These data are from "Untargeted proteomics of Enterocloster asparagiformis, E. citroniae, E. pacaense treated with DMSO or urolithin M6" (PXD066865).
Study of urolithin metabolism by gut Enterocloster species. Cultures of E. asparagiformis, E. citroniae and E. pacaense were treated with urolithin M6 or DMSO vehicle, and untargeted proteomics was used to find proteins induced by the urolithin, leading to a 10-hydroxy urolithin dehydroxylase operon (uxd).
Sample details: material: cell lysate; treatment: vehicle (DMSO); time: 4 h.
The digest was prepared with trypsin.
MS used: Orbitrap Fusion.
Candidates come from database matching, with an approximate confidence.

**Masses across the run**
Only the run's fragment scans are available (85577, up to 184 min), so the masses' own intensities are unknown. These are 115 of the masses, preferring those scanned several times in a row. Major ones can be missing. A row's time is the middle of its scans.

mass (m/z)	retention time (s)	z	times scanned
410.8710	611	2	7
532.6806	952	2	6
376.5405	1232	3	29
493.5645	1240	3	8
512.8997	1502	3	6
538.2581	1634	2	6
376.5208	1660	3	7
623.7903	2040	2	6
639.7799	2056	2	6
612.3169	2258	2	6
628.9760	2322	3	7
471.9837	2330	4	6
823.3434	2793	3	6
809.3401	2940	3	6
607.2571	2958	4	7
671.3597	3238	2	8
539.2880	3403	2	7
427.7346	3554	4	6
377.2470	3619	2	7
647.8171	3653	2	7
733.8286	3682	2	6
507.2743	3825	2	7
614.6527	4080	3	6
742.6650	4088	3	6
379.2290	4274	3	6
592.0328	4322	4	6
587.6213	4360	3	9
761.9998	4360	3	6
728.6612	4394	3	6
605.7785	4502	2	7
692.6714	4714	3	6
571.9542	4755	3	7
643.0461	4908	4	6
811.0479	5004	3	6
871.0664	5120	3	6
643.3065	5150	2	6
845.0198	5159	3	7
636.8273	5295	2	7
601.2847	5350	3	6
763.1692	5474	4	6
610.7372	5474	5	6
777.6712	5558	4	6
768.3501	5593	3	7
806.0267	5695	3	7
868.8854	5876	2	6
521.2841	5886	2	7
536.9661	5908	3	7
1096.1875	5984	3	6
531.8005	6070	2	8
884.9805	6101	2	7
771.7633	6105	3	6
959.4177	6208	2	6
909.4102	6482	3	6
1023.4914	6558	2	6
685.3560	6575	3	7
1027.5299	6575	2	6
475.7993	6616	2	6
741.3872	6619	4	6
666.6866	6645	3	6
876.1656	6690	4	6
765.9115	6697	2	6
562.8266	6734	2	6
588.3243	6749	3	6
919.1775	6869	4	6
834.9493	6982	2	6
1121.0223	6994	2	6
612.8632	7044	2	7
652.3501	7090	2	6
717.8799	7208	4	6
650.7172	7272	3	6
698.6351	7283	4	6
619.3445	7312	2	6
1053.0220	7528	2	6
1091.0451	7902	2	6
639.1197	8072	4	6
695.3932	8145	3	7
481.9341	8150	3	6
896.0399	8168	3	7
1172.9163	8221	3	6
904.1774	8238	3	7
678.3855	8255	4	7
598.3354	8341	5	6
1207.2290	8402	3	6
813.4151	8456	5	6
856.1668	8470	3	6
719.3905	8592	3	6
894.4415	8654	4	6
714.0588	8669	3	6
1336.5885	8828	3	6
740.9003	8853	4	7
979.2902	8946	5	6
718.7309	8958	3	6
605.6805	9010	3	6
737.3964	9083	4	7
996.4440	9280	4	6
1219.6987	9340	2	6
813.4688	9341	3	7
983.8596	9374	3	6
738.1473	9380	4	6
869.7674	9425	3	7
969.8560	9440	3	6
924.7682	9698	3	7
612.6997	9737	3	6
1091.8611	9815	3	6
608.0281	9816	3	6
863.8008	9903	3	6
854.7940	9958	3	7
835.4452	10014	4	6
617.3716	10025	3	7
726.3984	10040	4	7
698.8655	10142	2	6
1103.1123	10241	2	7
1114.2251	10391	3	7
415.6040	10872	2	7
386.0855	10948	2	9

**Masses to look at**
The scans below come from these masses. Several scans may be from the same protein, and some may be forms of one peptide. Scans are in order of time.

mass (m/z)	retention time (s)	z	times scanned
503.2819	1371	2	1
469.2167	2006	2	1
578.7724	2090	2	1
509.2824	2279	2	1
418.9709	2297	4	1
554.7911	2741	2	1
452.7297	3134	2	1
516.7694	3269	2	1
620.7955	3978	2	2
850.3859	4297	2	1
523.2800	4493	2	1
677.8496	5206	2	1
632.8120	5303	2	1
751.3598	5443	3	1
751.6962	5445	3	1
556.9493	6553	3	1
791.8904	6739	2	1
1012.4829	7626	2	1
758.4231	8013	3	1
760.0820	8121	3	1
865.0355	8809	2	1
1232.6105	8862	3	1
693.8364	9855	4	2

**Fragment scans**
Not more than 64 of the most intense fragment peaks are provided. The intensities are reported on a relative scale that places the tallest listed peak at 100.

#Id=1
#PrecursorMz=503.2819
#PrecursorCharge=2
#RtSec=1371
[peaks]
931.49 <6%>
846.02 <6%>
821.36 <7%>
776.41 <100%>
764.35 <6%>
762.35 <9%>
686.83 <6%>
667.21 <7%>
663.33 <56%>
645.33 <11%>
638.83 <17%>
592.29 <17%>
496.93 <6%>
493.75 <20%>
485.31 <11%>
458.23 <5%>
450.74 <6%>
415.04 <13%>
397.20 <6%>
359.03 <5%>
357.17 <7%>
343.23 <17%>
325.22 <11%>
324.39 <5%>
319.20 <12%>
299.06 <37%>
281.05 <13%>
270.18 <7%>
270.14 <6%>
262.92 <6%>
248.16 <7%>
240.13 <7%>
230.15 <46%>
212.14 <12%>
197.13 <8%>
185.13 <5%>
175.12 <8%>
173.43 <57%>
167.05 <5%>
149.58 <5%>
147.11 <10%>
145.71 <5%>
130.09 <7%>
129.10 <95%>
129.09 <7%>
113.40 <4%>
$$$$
Top candidate: TKLASADATK
How sure: secure
Peak labels:
776.41	y8
129.10	y1-H2O
663.33	y7
230.15	b2
592.29	y6
343.23	b3
319.20	y3
212.14	b2-H2O
325.22	b3-H2O
147.11	y1
248.16	y2
130.09	y1-NH3
185.13	int LA

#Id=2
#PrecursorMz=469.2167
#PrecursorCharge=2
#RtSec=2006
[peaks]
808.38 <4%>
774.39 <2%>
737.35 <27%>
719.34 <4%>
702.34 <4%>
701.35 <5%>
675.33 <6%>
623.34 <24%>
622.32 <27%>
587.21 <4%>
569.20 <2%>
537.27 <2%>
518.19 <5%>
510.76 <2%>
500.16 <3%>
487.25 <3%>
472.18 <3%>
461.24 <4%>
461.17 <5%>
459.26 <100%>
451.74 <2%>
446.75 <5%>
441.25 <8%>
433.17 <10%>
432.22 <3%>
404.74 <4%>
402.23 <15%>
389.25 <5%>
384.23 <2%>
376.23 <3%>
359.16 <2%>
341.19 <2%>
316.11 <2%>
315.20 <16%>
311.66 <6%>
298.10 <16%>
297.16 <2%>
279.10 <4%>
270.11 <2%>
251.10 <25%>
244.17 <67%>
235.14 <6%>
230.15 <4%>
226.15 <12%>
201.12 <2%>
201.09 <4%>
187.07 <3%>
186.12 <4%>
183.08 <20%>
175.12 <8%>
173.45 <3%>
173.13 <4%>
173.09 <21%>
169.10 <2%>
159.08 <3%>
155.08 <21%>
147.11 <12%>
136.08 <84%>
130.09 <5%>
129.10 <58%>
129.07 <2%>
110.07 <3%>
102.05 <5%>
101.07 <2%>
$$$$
Top candidate: EADYGSAPK
How sure: secure
Peak labels:
459.26	y5
136.08	immonium Y
244.17	y2
129.10	y1-H2O
622.32	y6
737.35	y7
251.10	int DY-CO
173.09	a2
183.08	b2-H2O
298.10	b3-H2O
315.20	y3
402.23	y4
147.11	y1
226.15	y2-H2O
441.25	y5-H2O
311.66	y6++
102.05	a1
518.19	b5-H2O
461.17	b4-H2O
130.09	y1-NH3
719.34	y7-H2O
808.38	y8
201.09	b2
279.10	int DY
187.07	int AD
159.08	int SA
316.11	b3
169.10	int AP

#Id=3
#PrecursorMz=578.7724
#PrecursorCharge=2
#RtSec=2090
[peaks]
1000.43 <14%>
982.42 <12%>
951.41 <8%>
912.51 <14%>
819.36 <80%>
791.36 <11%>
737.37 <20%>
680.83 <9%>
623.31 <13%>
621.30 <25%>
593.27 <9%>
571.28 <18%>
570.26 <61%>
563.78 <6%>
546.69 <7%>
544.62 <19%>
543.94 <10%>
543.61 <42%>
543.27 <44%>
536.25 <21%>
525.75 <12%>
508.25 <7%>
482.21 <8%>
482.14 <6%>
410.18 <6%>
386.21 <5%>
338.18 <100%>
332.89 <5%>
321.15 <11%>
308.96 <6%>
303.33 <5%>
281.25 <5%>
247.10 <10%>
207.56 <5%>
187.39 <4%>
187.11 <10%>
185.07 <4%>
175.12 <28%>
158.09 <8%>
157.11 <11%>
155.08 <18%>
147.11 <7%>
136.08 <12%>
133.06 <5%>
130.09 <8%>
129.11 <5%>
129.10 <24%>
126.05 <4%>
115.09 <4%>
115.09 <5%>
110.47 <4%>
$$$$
Top candidate: RYSEGPEYR
How sure: secure
Peak labels:
338.18	y2
819.36	b7
570.26	precursor-NH3++
175.12	y1
621.30	y5
536.25	b4
155.08	int GP
1000.43	y8
136.08	immonium Y
982.42	b8
321.15	y2-NH3
157.11	y1-H2O
791.36	a7
593.27	b5
158.09	y1-NH3
508.25	a4
410.18	b7++

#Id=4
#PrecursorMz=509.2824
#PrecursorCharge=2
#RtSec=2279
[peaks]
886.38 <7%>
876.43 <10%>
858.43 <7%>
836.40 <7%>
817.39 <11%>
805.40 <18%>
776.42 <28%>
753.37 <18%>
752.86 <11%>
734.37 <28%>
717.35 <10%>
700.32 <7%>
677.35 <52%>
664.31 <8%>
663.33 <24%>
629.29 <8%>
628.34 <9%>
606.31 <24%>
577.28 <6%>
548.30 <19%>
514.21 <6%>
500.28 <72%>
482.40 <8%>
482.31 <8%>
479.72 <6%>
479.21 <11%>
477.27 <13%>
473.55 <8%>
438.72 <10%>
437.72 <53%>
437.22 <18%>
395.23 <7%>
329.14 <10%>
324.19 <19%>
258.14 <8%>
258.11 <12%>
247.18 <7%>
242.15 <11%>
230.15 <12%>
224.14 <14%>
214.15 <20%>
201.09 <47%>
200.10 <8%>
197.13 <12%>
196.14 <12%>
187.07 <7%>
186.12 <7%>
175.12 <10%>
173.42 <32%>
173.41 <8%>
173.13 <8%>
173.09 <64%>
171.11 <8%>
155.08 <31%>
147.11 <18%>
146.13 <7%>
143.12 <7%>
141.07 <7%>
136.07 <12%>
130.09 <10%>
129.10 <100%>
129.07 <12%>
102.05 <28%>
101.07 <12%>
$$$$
Top candidate: AGLLEGSGK(+58.01)K
How sure: favoured
Peak labels:
129.10	y1-H2O
500.28	precursor-H2O++
102.05	immonium E
776.42	y7
663.33	y6
214.15	a3
147.11	y1
224.14	b3-H2O
477.27	y4
129.07	b2
101.07	a2
242.15	b3
130.09	y1-NH3
628.34	b7

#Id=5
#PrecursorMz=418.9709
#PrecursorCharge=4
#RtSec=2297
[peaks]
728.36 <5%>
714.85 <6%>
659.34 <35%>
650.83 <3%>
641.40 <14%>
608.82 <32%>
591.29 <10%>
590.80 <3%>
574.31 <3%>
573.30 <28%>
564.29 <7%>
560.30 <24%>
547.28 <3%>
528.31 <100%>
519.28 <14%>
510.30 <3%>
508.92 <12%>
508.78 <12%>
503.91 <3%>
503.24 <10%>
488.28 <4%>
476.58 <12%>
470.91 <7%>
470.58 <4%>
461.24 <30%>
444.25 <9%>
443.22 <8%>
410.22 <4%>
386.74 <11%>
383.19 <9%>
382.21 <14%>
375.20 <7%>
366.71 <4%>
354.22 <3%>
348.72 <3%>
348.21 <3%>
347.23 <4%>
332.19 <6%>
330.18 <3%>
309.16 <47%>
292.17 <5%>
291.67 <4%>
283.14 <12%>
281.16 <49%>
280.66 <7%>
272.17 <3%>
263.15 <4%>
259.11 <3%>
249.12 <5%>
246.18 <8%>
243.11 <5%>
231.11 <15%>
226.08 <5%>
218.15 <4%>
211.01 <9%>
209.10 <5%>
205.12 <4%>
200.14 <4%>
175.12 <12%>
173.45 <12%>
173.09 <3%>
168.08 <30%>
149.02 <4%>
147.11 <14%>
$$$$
Top candidate: INQTAEEDRKLAER
How sure: secure
Peak labels:
659.34	y11++
608.82	y10++
573.30	y9++
175.12	y1
508.78	y8++
386.74	y6++
444.25	y7++
564.29	y9-H2O++
375.20	y3
714.85	y12-NH3++
200.14	a2
488.28	y4
650.83	y11-NH3++

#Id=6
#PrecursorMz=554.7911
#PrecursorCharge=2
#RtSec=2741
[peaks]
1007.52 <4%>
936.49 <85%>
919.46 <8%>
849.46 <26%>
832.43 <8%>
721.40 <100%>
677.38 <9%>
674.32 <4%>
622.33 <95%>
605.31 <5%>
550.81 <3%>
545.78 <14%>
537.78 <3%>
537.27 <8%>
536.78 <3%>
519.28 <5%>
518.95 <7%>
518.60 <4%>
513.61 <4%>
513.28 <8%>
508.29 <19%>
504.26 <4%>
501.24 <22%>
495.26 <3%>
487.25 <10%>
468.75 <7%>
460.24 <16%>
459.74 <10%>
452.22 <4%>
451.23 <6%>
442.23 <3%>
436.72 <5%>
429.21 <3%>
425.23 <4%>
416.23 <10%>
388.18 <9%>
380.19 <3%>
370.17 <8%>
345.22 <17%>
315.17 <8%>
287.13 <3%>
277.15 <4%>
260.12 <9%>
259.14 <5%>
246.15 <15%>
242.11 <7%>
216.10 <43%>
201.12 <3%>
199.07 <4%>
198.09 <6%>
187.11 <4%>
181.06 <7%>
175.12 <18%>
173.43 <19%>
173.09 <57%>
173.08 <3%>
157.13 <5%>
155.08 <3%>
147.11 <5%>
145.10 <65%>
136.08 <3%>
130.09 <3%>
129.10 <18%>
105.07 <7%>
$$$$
Top candidate: TASQVNYVAR
How sure: secure
Peak labels:
721.40	y6
622.33	y5
936.49	y8
145.10	a2
173.09	b2
216.10	int SQ
849.46	y7
508.29	y4
175.12	y1
345.22	y3
460.24	y8-NH3++
246.15	y2
545.78	precursor-H2O++
487.25	b5
459.74	y8-H2O++
388.18	b4
260.12	b3
315.17	int SQV
832.43	y7-NH3
370.17	b4-H2O
919.46	y8-NH3
468.75	y8++
242.11	b3-H2O
198.09	int SQ-H2O
605.31	y5-NH3
425.23	y7++
504.26	y9++
1007.52	y9
495.26	y9-H2O++
287.13	int ASQ
429.21	int SQVN
136.08	immonium Y
155.08	b2-H2O

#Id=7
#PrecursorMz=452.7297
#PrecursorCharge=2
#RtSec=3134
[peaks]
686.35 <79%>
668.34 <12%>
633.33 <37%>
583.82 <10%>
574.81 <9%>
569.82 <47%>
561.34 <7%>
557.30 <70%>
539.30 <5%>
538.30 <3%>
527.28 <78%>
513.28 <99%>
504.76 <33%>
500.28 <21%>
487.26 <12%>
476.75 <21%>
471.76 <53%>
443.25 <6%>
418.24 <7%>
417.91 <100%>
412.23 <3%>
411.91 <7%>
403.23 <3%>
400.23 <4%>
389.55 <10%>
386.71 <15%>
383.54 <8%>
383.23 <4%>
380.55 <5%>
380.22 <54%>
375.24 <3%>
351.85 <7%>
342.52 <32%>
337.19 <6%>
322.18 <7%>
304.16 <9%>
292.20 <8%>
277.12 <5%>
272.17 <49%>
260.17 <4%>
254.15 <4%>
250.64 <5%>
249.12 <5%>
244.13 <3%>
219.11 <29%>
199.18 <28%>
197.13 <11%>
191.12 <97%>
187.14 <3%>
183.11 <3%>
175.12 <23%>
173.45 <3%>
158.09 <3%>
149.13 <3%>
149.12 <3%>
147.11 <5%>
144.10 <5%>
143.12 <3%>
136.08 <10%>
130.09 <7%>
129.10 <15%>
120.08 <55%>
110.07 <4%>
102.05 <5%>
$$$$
Top candidate: AFEGPVER
How sure: secure
Peak labels:
191.12	a2
686.35	y6
557.30	y5
120.08	immonium F
219.11	b2
175.12	y1
500.28	y4
668.34	y6-H2O
304.16	y2
102.05	immonium E
250.64	y4++
254.15	int GPV
403.23	y3
158.09	y1-NH3

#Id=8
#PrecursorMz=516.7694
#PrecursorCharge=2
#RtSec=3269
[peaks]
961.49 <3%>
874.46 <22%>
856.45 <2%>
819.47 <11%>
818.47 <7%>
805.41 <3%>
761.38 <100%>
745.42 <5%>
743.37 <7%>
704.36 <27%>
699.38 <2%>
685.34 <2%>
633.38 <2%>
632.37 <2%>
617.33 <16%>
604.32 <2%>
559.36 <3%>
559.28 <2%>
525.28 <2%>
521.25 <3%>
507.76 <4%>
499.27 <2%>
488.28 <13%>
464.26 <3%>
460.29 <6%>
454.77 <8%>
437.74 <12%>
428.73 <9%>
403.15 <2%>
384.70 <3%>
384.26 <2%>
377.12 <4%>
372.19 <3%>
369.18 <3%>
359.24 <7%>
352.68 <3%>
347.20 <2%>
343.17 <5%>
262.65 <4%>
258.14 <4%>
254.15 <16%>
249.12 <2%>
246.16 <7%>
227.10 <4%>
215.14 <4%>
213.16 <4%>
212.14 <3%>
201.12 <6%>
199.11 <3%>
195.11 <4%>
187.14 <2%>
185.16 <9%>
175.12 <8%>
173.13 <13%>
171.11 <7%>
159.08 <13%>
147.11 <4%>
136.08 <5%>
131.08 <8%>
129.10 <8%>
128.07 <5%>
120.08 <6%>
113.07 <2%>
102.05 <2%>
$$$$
Top candidate: ASLGSEEIAR
How sure: secure
Peak labels:
761.38	y7
704.36	y6
874.46	y8
254.15	b3-H2O
617.33	y5
159.08	b2
488.28	y4
173.13	int SL-CO
437.74	y8++
428.73	y8-H2O++
131.08	a2
175.12	y1
743.37	y7-H2O
171.11	int LG
246.16	y2
359.24	y3
201.12	int SL
258.14	int SLG
507.76	precursor-H2O++
352.68	y6++
961.49	y9
372.19	y7-H2O++
856.45	y8-H2O
102.05	immonium E
403.15	int GSEE

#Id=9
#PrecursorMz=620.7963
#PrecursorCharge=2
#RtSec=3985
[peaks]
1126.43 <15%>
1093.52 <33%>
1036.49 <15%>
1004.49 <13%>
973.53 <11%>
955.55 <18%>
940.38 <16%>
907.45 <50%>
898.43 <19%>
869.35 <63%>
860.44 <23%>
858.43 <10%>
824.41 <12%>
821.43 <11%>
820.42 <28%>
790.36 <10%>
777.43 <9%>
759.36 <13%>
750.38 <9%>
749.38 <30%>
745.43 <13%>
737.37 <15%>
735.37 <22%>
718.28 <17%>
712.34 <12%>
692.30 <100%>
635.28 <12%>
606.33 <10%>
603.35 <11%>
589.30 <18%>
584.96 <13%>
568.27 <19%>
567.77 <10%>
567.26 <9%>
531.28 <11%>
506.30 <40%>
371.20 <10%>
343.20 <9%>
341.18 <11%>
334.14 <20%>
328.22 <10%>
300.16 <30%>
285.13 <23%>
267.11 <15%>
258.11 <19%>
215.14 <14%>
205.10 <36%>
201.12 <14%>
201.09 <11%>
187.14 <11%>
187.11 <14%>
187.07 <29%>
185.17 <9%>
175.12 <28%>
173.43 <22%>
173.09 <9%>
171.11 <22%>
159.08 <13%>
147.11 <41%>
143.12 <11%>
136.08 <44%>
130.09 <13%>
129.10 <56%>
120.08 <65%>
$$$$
Top candidate: FGESAENPYVK
How sure: secure
Peak labels:
120.08	immonium F
129.10	y1-H2O
907.45	y8
136.08	immonium Y
147.11	y1
506.30	y4
205.10	b2
1093.52	y10
749.38	y6
820.42	y7
334.14	b3
1036.49	y9
130.09	y1-NH3

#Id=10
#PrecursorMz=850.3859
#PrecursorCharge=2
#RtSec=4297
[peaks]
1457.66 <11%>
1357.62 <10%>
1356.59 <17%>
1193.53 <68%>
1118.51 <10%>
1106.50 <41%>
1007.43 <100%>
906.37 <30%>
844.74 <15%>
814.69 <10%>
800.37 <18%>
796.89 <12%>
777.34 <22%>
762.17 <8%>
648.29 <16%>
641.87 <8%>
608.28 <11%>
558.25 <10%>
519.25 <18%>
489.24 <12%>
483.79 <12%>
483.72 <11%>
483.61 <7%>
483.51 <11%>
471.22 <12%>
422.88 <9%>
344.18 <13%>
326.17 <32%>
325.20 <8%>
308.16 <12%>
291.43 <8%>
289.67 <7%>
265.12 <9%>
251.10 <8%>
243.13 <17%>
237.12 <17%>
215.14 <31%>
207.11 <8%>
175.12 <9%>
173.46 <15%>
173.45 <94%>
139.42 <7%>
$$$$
Top candidate: EITYSVTEEEGTADR
How sure: secure
Peak labels:
1007.43	y9
1193.53	y11
1106.50	y10
326.17	b3-H2O
215.14	a2
906.37	y8
777.34	y7
519.25	y5
237.12	int TY-CO
1356.59	y12
243.13	b2
648.29	y6
344.18	b3
489.24	b4-H2O
1457.66	y13
265.12	int TY
175.12	y1
251.10	int YS

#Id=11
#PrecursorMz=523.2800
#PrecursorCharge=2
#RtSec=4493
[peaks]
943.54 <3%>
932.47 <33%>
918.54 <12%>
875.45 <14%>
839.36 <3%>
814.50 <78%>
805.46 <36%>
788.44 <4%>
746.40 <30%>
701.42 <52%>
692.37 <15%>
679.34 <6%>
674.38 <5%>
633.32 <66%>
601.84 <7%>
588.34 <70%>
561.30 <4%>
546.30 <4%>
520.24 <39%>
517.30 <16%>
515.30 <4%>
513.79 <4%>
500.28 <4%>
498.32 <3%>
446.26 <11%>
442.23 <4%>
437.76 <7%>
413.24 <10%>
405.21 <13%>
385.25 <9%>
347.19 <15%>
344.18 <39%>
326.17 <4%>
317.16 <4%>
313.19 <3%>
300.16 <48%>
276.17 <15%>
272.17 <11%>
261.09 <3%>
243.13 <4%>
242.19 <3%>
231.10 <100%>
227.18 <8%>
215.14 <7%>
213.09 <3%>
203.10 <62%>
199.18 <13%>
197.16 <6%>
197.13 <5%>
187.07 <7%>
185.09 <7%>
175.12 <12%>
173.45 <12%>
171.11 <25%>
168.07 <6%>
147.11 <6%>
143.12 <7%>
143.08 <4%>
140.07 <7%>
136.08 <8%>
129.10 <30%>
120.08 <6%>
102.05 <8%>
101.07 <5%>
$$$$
Top candidate: LGEILDETR
How sure: secure
Peak labels:
633.32	y5
300.16	b3
520.24	y4
932.47	y8
746.40	y6
171.11	b2
276.17	y2
875.45	y7
405.21	y3
175.12	y1
413.24	b4
385.25	a4
102.05	immonium E
143.12	a2
317.16	y5++
Probably co-isolated: TELIAAVAEK, charge 2, m/z 522.80; its peaks: y1 147.11, b2 231.10, b3 344.18, y3 347.19, y4 446.26, y5 517.30, y6 588.34, y7 701.42, y8 814.50, y9 943.54

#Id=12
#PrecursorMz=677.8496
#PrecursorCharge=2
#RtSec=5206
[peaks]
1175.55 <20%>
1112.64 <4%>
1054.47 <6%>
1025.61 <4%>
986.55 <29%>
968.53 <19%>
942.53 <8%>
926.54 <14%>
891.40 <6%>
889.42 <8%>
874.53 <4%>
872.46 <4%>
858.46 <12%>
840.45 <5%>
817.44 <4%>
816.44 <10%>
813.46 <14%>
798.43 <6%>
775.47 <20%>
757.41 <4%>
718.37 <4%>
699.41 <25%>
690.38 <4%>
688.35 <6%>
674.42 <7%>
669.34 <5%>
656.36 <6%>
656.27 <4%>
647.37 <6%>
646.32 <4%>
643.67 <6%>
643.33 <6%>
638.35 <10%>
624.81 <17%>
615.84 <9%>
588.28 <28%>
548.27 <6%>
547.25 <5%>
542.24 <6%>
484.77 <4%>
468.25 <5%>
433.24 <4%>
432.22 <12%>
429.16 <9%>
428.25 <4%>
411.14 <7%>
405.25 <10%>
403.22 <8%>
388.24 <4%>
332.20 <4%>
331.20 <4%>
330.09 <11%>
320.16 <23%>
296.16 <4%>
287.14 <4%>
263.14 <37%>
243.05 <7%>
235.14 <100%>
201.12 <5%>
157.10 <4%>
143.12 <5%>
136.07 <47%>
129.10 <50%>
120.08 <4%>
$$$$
Top candidate: no reliable match

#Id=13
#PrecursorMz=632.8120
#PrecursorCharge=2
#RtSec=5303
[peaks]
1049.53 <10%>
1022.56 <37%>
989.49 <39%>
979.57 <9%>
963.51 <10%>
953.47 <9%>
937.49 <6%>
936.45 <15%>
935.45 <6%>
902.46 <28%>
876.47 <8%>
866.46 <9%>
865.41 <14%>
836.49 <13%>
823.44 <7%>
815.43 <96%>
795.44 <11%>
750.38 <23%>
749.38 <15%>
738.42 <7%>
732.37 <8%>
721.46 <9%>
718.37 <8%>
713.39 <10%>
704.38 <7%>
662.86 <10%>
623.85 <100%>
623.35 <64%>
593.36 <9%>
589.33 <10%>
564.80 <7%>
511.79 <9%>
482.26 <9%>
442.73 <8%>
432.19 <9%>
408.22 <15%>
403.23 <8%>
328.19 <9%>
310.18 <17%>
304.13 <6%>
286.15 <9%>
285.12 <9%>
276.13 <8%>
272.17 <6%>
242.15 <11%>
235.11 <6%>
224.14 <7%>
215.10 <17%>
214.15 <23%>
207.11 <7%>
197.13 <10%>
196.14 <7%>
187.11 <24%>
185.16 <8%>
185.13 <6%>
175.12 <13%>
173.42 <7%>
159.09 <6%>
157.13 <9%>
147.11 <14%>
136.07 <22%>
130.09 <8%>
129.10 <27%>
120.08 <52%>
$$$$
Top candidate: GAFSSPESVLDR
How sure: secure
Peak labels:
815.43	y7
120.08	immonium F
989.49	y9
902.46	y8
408.22	y7++
175.12	y1
589.33	y5
328.19	int VLD
432.19	b5-H2O
276.13	b3
442.73	y8-H2O++
403.23	y3
718.37	y6

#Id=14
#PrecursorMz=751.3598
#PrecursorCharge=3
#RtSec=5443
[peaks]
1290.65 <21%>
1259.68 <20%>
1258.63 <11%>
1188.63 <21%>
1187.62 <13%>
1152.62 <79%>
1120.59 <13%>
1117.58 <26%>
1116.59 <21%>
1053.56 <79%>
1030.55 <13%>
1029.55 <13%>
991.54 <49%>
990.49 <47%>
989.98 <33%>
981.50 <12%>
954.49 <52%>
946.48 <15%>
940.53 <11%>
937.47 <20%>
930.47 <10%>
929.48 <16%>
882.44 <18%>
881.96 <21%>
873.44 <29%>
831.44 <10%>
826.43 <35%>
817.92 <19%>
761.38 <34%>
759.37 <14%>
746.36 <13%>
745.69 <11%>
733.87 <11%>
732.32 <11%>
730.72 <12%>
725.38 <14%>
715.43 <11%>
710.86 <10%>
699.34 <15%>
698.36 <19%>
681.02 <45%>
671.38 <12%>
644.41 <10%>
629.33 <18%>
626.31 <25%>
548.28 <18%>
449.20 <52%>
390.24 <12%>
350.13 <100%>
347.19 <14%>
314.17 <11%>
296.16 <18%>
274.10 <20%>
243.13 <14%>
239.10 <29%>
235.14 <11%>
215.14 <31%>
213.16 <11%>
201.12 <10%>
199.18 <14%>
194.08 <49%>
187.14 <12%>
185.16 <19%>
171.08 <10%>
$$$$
Top candidate: SGESEQITYHEPEGIVSYVK
How sure: probable
Peak labels:
991.54	y9
990.49	y17++ 13C
761.38	y13++
989.98	y17++
873.44	y15-NH3++
881.96	y15++
937.47	y16-H2O++
274.10	b3
817.92	y14++
629.33	y11++
946.48	y16++
1120.59	y10
745.69	precursor-NH3+++
710.86	y12++
Probably co-isolated: EIAASDQAAALIAEK, charge 2, m/z 750.90; its peaks: b2 243.13, b3 314.17, y3 347.19, y10 1029.55, y11 1116.59, y12 1187.62

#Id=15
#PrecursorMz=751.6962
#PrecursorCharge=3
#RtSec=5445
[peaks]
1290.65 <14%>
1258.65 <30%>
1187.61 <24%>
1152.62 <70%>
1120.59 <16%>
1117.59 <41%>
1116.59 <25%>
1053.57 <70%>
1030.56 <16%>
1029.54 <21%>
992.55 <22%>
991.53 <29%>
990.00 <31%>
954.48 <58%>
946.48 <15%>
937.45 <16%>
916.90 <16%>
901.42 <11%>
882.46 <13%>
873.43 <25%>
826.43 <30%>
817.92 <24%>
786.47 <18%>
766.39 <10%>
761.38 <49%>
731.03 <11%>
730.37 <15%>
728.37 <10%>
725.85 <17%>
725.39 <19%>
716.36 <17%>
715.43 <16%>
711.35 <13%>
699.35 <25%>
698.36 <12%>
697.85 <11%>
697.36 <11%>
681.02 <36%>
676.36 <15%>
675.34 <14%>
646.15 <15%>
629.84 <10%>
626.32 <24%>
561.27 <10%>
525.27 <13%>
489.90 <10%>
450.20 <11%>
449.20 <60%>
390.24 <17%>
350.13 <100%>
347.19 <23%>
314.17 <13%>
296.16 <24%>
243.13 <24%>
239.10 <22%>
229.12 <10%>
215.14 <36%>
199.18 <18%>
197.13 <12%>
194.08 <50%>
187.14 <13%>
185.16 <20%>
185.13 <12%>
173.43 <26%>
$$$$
Top candidate: SGESEQITYHEPEGIVSYVK selected as M+1
How sure: uncertain
Peak labels:
761.38	y13++
990.00	y17++
991.53	y9
873.43	y15-NH3++
817.92	y14++
1120.59	y10
946.48	y16++

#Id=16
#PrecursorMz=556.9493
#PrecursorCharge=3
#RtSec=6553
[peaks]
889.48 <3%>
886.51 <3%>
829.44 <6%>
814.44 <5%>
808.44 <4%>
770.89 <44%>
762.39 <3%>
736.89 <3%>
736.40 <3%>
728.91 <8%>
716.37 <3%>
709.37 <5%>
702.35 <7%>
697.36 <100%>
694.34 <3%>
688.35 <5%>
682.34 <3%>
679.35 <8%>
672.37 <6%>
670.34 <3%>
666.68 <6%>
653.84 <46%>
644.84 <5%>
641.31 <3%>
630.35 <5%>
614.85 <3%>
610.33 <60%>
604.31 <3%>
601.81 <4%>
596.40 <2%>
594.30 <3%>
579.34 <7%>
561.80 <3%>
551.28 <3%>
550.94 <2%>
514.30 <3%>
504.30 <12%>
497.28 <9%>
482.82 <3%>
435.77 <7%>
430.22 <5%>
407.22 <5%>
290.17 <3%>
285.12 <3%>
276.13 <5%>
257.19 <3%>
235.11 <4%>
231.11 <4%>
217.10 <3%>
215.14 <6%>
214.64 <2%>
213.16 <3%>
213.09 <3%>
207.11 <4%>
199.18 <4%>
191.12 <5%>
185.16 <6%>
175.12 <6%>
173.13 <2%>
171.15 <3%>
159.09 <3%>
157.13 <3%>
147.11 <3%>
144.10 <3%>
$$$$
Compared with scan 13, this peptide measures about 404.22 Da heavier. Shared peaks include that scan's b3 and y1. Moved by the same mass, divided by the ion's charge: scan 13's y7++ to 610.33 (y10++ here).
Top candidate: GAFSSPESVLDRFTR
How sure: secure
Peak labels:
697.36	y12++
610.33	y10++
653.84	y11++
770.89	y13++
497.28	y8++
579.34	y4
185.16	int VL-CO
175.12	y1
644.84	y11-H2O++
688.35	y12-H2O++
276.13	b3
235.11	int FS
207.11	int FS-CO
601.81	y10-NH3++
290.17	y4++
217.10	int FS-H2O
213.16	int VL
561.80	y9++
551.28	precursor-H2O+++ 13C
550.94	precursor-H2O+++

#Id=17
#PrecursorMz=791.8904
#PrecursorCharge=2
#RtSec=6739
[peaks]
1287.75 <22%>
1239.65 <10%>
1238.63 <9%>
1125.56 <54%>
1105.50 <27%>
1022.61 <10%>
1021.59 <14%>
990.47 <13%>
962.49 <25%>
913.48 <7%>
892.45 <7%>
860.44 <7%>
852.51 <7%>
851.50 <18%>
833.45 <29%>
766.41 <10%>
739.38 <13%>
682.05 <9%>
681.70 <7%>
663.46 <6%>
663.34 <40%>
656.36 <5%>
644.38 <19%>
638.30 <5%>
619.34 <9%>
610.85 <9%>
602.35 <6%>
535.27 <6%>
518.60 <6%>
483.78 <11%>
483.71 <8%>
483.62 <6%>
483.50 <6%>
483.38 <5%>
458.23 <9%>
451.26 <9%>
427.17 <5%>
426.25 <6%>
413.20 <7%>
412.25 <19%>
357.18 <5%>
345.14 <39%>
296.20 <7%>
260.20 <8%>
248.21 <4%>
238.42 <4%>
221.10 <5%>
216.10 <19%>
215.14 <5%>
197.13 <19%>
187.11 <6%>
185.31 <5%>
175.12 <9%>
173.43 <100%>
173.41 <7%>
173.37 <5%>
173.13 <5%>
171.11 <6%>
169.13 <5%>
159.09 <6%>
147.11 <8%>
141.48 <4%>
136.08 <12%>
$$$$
Top candidate: TNEIYEGIPDYLR
How sure: secure
Peak labels:
1125.56	y9
663.34	y5
345.14	b3
833.45	y7
962.49	y8
216.10	b2
136.08	immonium Y
451.26	y3
1238.63	y10
458.23	b4
175.12	y1
357.18	int NEI

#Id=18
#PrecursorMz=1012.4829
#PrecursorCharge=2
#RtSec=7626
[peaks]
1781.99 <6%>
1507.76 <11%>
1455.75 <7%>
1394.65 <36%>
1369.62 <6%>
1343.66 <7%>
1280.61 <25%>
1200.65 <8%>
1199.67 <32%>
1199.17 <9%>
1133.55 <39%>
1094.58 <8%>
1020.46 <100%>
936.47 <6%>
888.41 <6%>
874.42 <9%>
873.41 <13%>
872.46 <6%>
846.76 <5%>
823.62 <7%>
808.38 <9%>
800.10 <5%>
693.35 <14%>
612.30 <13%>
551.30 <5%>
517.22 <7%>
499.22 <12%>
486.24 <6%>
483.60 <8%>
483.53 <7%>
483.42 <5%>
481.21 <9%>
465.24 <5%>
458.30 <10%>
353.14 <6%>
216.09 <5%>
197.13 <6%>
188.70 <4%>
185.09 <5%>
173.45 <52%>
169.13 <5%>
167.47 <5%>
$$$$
Top candidate: ETGTQINFLPDDEIFER
How sure: probable
Peak labels:
1020.46	y8
1133.55	y9
1394.65	y11
1280.61	y10
693.35	y5
612.30	b6-H2O
873.41	b8-H2O
499.22	b5-H2O
1507.76	y12
808.38	y6
517.22	b5

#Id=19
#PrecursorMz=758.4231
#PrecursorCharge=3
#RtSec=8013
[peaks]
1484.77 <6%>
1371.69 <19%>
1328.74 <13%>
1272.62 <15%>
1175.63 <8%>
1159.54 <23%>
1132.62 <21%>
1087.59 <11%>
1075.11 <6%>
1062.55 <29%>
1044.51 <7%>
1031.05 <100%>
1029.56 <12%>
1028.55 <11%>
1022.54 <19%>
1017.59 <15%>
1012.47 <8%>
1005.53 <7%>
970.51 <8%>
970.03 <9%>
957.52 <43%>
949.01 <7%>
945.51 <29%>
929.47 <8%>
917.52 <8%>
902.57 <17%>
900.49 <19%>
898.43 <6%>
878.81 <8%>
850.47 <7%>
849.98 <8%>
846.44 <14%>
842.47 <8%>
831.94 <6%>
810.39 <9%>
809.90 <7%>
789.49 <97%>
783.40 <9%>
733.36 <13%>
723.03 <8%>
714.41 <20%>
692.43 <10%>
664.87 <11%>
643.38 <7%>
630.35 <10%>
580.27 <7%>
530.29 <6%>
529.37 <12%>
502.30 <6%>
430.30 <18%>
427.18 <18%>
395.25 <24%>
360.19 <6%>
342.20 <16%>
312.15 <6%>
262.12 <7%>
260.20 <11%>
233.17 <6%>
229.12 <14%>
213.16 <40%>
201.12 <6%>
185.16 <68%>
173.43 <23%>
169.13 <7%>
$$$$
Top candidate: VLFNTDRVPVDDLPYVGLLK
How sure: secure
Peak labels:
1031.05	y18++
789.49	y7
185.16	a2
957.52	y17++
213.16	b2
945.51	b8
395.25	y7++
1132.62	y10
714.41	y13++
1022.54	y18-NH3++
900.49	y16++
1371.69	b12
430.30	y4
427.18	int PVDD
902.57	y8
1017.59	y9
229.12	int DL
846.44	b7
1328.74	y12
529.37	y5
1087.59	y19++
664.87	y12++
260.20	y2
692.43	y6
849.98	y15++
917.52	a8
262.12	int FN
949.01	y17-NH3++
643.38	int PYVGLL
1484.77	b13
530.29	int PYVGL
201.12	int DL-CO
360.19	int PYV
312.15	int PVD

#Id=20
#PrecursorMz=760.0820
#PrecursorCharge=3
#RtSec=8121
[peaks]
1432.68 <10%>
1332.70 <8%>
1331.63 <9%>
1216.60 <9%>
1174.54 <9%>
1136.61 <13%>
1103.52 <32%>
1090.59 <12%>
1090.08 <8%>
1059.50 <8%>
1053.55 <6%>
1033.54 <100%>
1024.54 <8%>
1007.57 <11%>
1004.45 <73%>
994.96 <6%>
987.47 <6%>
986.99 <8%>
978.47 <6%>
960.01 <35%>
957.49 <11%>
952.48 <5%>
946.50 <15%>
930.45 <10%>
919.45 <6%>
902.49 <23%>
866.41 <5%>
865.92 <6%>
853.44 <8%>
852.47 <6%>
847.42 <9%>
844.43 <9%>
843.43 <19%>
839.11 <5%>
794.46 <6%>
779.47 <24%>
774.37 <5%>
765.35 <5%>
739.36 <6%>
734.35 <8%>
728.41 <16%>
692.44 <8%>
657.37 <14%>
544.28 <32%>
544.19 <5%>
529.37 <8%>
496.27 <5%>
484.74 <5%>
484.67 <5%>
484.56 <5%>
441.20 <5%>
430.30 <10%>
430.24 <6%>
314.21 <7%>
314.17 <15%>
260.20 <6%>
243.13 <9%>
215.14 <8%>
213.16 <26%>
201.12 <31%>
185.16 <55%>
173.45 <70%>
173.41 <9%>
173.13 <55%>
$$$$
Top candidate: VLFDTDRVPVEDLSYVGLLK
How sure: secure
Peak labels:
1033.54	y18++
185.16	a2
960.01	y17++
213.16	b2
779.47	y7
902.49	y16++
946.50	b8
1136.61	y10
1007.57	y9
430.30	y4
1090.08	y19++
692.44	y6
1024.54	y18-H2O++
529.37	y5
794.46	y14++
260.20	y2
441.20	int PVED

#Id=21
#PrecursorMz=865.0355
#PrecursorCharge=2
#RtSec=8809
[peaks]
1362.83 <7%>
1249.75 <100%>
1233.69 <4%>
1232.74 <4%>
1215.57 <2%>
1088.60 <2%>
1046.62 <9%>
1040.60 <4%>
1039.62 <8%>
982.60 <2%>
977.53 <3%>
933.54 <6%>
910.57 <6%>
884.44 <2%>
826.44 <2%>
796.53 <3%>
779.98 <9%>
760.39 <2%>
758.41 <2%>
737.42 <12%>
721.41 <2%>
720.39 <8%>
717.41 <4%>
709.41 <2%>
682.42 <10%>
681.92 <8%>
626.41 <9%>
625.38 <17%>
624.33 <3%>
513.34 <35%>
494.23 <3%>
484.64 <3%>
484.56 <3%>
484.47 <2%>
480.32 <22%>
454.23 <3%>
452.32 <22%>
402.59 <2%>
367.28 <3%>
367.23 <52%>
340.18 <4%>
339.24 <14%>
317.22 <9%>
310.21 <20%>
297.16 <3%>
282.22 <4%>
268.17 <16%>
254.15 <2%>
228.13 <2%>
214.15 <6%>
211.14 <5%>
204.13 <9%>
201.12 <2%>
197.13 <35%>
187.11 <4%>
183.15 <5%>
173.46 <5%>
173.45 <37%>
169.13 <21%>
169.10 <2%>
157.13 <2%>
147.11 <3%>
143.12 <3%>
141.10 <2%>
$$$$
Top candidate: GLPVIPLENGLLPVIGK
How sure: secure
Peak labels:
1249.75	y12
367.23	b4
197.13	int PV
513.34	y5
480.32	b5
452.32	a5
169.13	int PV-CO
310.21	int LPV
625.38	y12++
268.17	b3
339.24	a4
682.42	y13++ 13C
317.22	y3
204.13	y2
779.98	y15++
1039.62	y10
681.92	y13++
1362.83	y13
910.57	y9
933.54	b9
183.15	int LP-CO
211.14	int LP
187.11	y2-NH3
340.18	int PLE
624.33	int PLENGL
796.53	y8
147.11	y1
143.12	a2
454.23	int PLEN

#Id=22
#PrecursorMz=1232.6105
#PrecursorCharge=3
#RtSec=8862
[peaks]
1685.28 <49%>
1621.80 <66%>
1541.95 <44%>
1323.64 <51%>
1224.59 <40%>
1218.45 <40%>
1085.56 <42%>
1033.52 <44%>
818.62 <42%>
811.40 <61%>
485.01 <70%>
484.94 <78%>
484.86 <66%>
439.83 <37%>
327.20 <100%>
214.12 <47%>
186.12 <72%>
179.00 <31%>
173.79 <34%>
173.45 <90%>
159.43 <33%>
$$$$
Top candidate: NVLFPDTIYANESGGDPAVIPNLTYGQFIEFHR selected as M+1
How sure: uncertain
Peak labels:
327.20	b3
186.12	a2
1621.80	y13
811.40	y13++
214.12	b2
1033.52	y8

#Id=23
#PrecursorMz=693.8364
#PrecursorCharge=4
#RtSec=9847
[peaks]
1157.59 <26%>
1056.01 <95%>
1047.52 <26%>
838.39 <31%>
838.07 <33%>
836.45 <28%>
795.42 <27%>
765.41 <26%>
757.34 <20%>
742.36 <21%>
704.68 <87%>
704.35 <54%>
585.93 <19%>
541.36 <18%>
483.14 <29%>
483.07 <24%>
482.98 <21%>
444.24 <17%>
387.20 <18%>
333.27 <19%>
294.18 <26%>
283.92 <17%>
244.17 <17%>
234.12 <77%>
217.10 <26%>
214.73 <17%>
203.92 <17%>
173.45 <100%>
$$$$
Top candidate: unidentified

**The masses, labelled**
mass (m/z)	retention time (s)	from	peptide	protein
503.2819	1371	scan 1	TKLASADATK	DNA topoisomerase (ATP-hydrolyzing) (C0D092)
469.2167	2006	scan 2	EADYGSAPK	Insulinase family protein (A0ABV1DAS5)
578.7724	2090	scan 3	RYSEGPEYR	a variant or close relative of Insulinase family protein (A0ABV1DAS5)
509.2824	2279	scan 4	AGLLEGSGK(+58.01)K (uncertain)	Insulinase family protein (A0ABV1DAS5), if the peptide is right
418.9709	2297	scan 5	INQTAEEDRKLAER	Insulinase family protein (A0ABV1DAS5)
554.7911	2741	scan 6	TASQVNYVAR	Insulinase family protein (A0ABV1DAS5)
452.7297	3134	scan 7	AFEGPVER	a variant or close relative of Insulinase family protein (A0ABV1DAS5)
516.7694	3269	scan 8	ASLGSEEIAR	a variant or close relative of Insulinase family protein (A0ABV1DAS5)
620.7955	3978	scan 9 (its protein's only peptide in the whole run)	FGESAENPYVK	Abortive phage infection protein C-terminal domain-containing protein (C0D695) (rests on one peptide)
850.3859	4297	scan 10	EITYSVTEEEGTADR	Insulinase family protein (A0ABV1DAS5)
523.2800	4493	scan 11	LGEILDETR	Insulinase family protein (A0ABV1DAS5)
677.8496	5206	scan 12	unlabelled	-
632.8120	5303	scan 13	GAFSSPESVLDR	Insulinase family protein (A0ABV1DAS5)
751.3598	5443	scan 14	SGESEQITYHEPEGIVSYVK	DNA topoisomerase (ATP-hydrolyzing) (C0D092)
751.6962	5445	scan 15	SGESEQITYHEPEGIVSYVK selected as M+1 (uncertain)	DNA topoisomerase (ATP-hydrolyzing) (C0D092), if the peptide is right
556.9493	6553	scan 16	GAFSSPESVLDRFTR	Insulinase family protein (A0ABV1DAS5)
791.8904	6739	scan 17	TNEIYEGIPDYLR	Insulinase family protein (A0ABV1DAS5)
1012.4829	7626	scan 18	ETGTQINFLPDDEIFER	DNA topoisomerase (ATP-hydrolyzing) (C0D092)
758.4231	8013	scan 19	VLFNTDRVPVDDLPYVGLLK	a variant or close relative of Insulinase family protein (A0ABV1DAS5)
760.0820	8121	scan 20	VLFDTDRVPVEDLSYVGLLK	Insulinase family protein (A0ABV1DAS5)
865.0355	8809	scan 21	GLPVIPLENGLLPVIGK	DNA topoisomerase (ATP-hydrolyzing) (C0D092)
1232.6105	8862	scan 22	NVLFPDTIYANESGGDPAVIPNLTYGQFIEFHR selected as M+1 (uncertain)	Insulinase family protein (A0ABV1DAS5), if the peptide is right
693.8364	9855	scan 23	unlabelled	-

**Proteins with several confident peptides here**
- Scans 1, 14, 18 and 21: 4 peptides of DNA topoisomerase (ATP-hydrolyzing) (CLOSTASPAR_02674, C0D092, [Clostridium] asparagiforme). These scans cover residues 147-163, 166-182, 213-232 and 342-351 of its 639 residues. Scan 15 may belong here too.
- Scans 2, 3, 5, 6, 7, 8, 10, 11, 13, 16, 17, 19 and 20: 13 peptides of Insulinase family protein (WMQ36_21050, A0ABV1DAS5, Enterocloster hominis) or of its close relatives. Scans 4 and 22 may belong here too.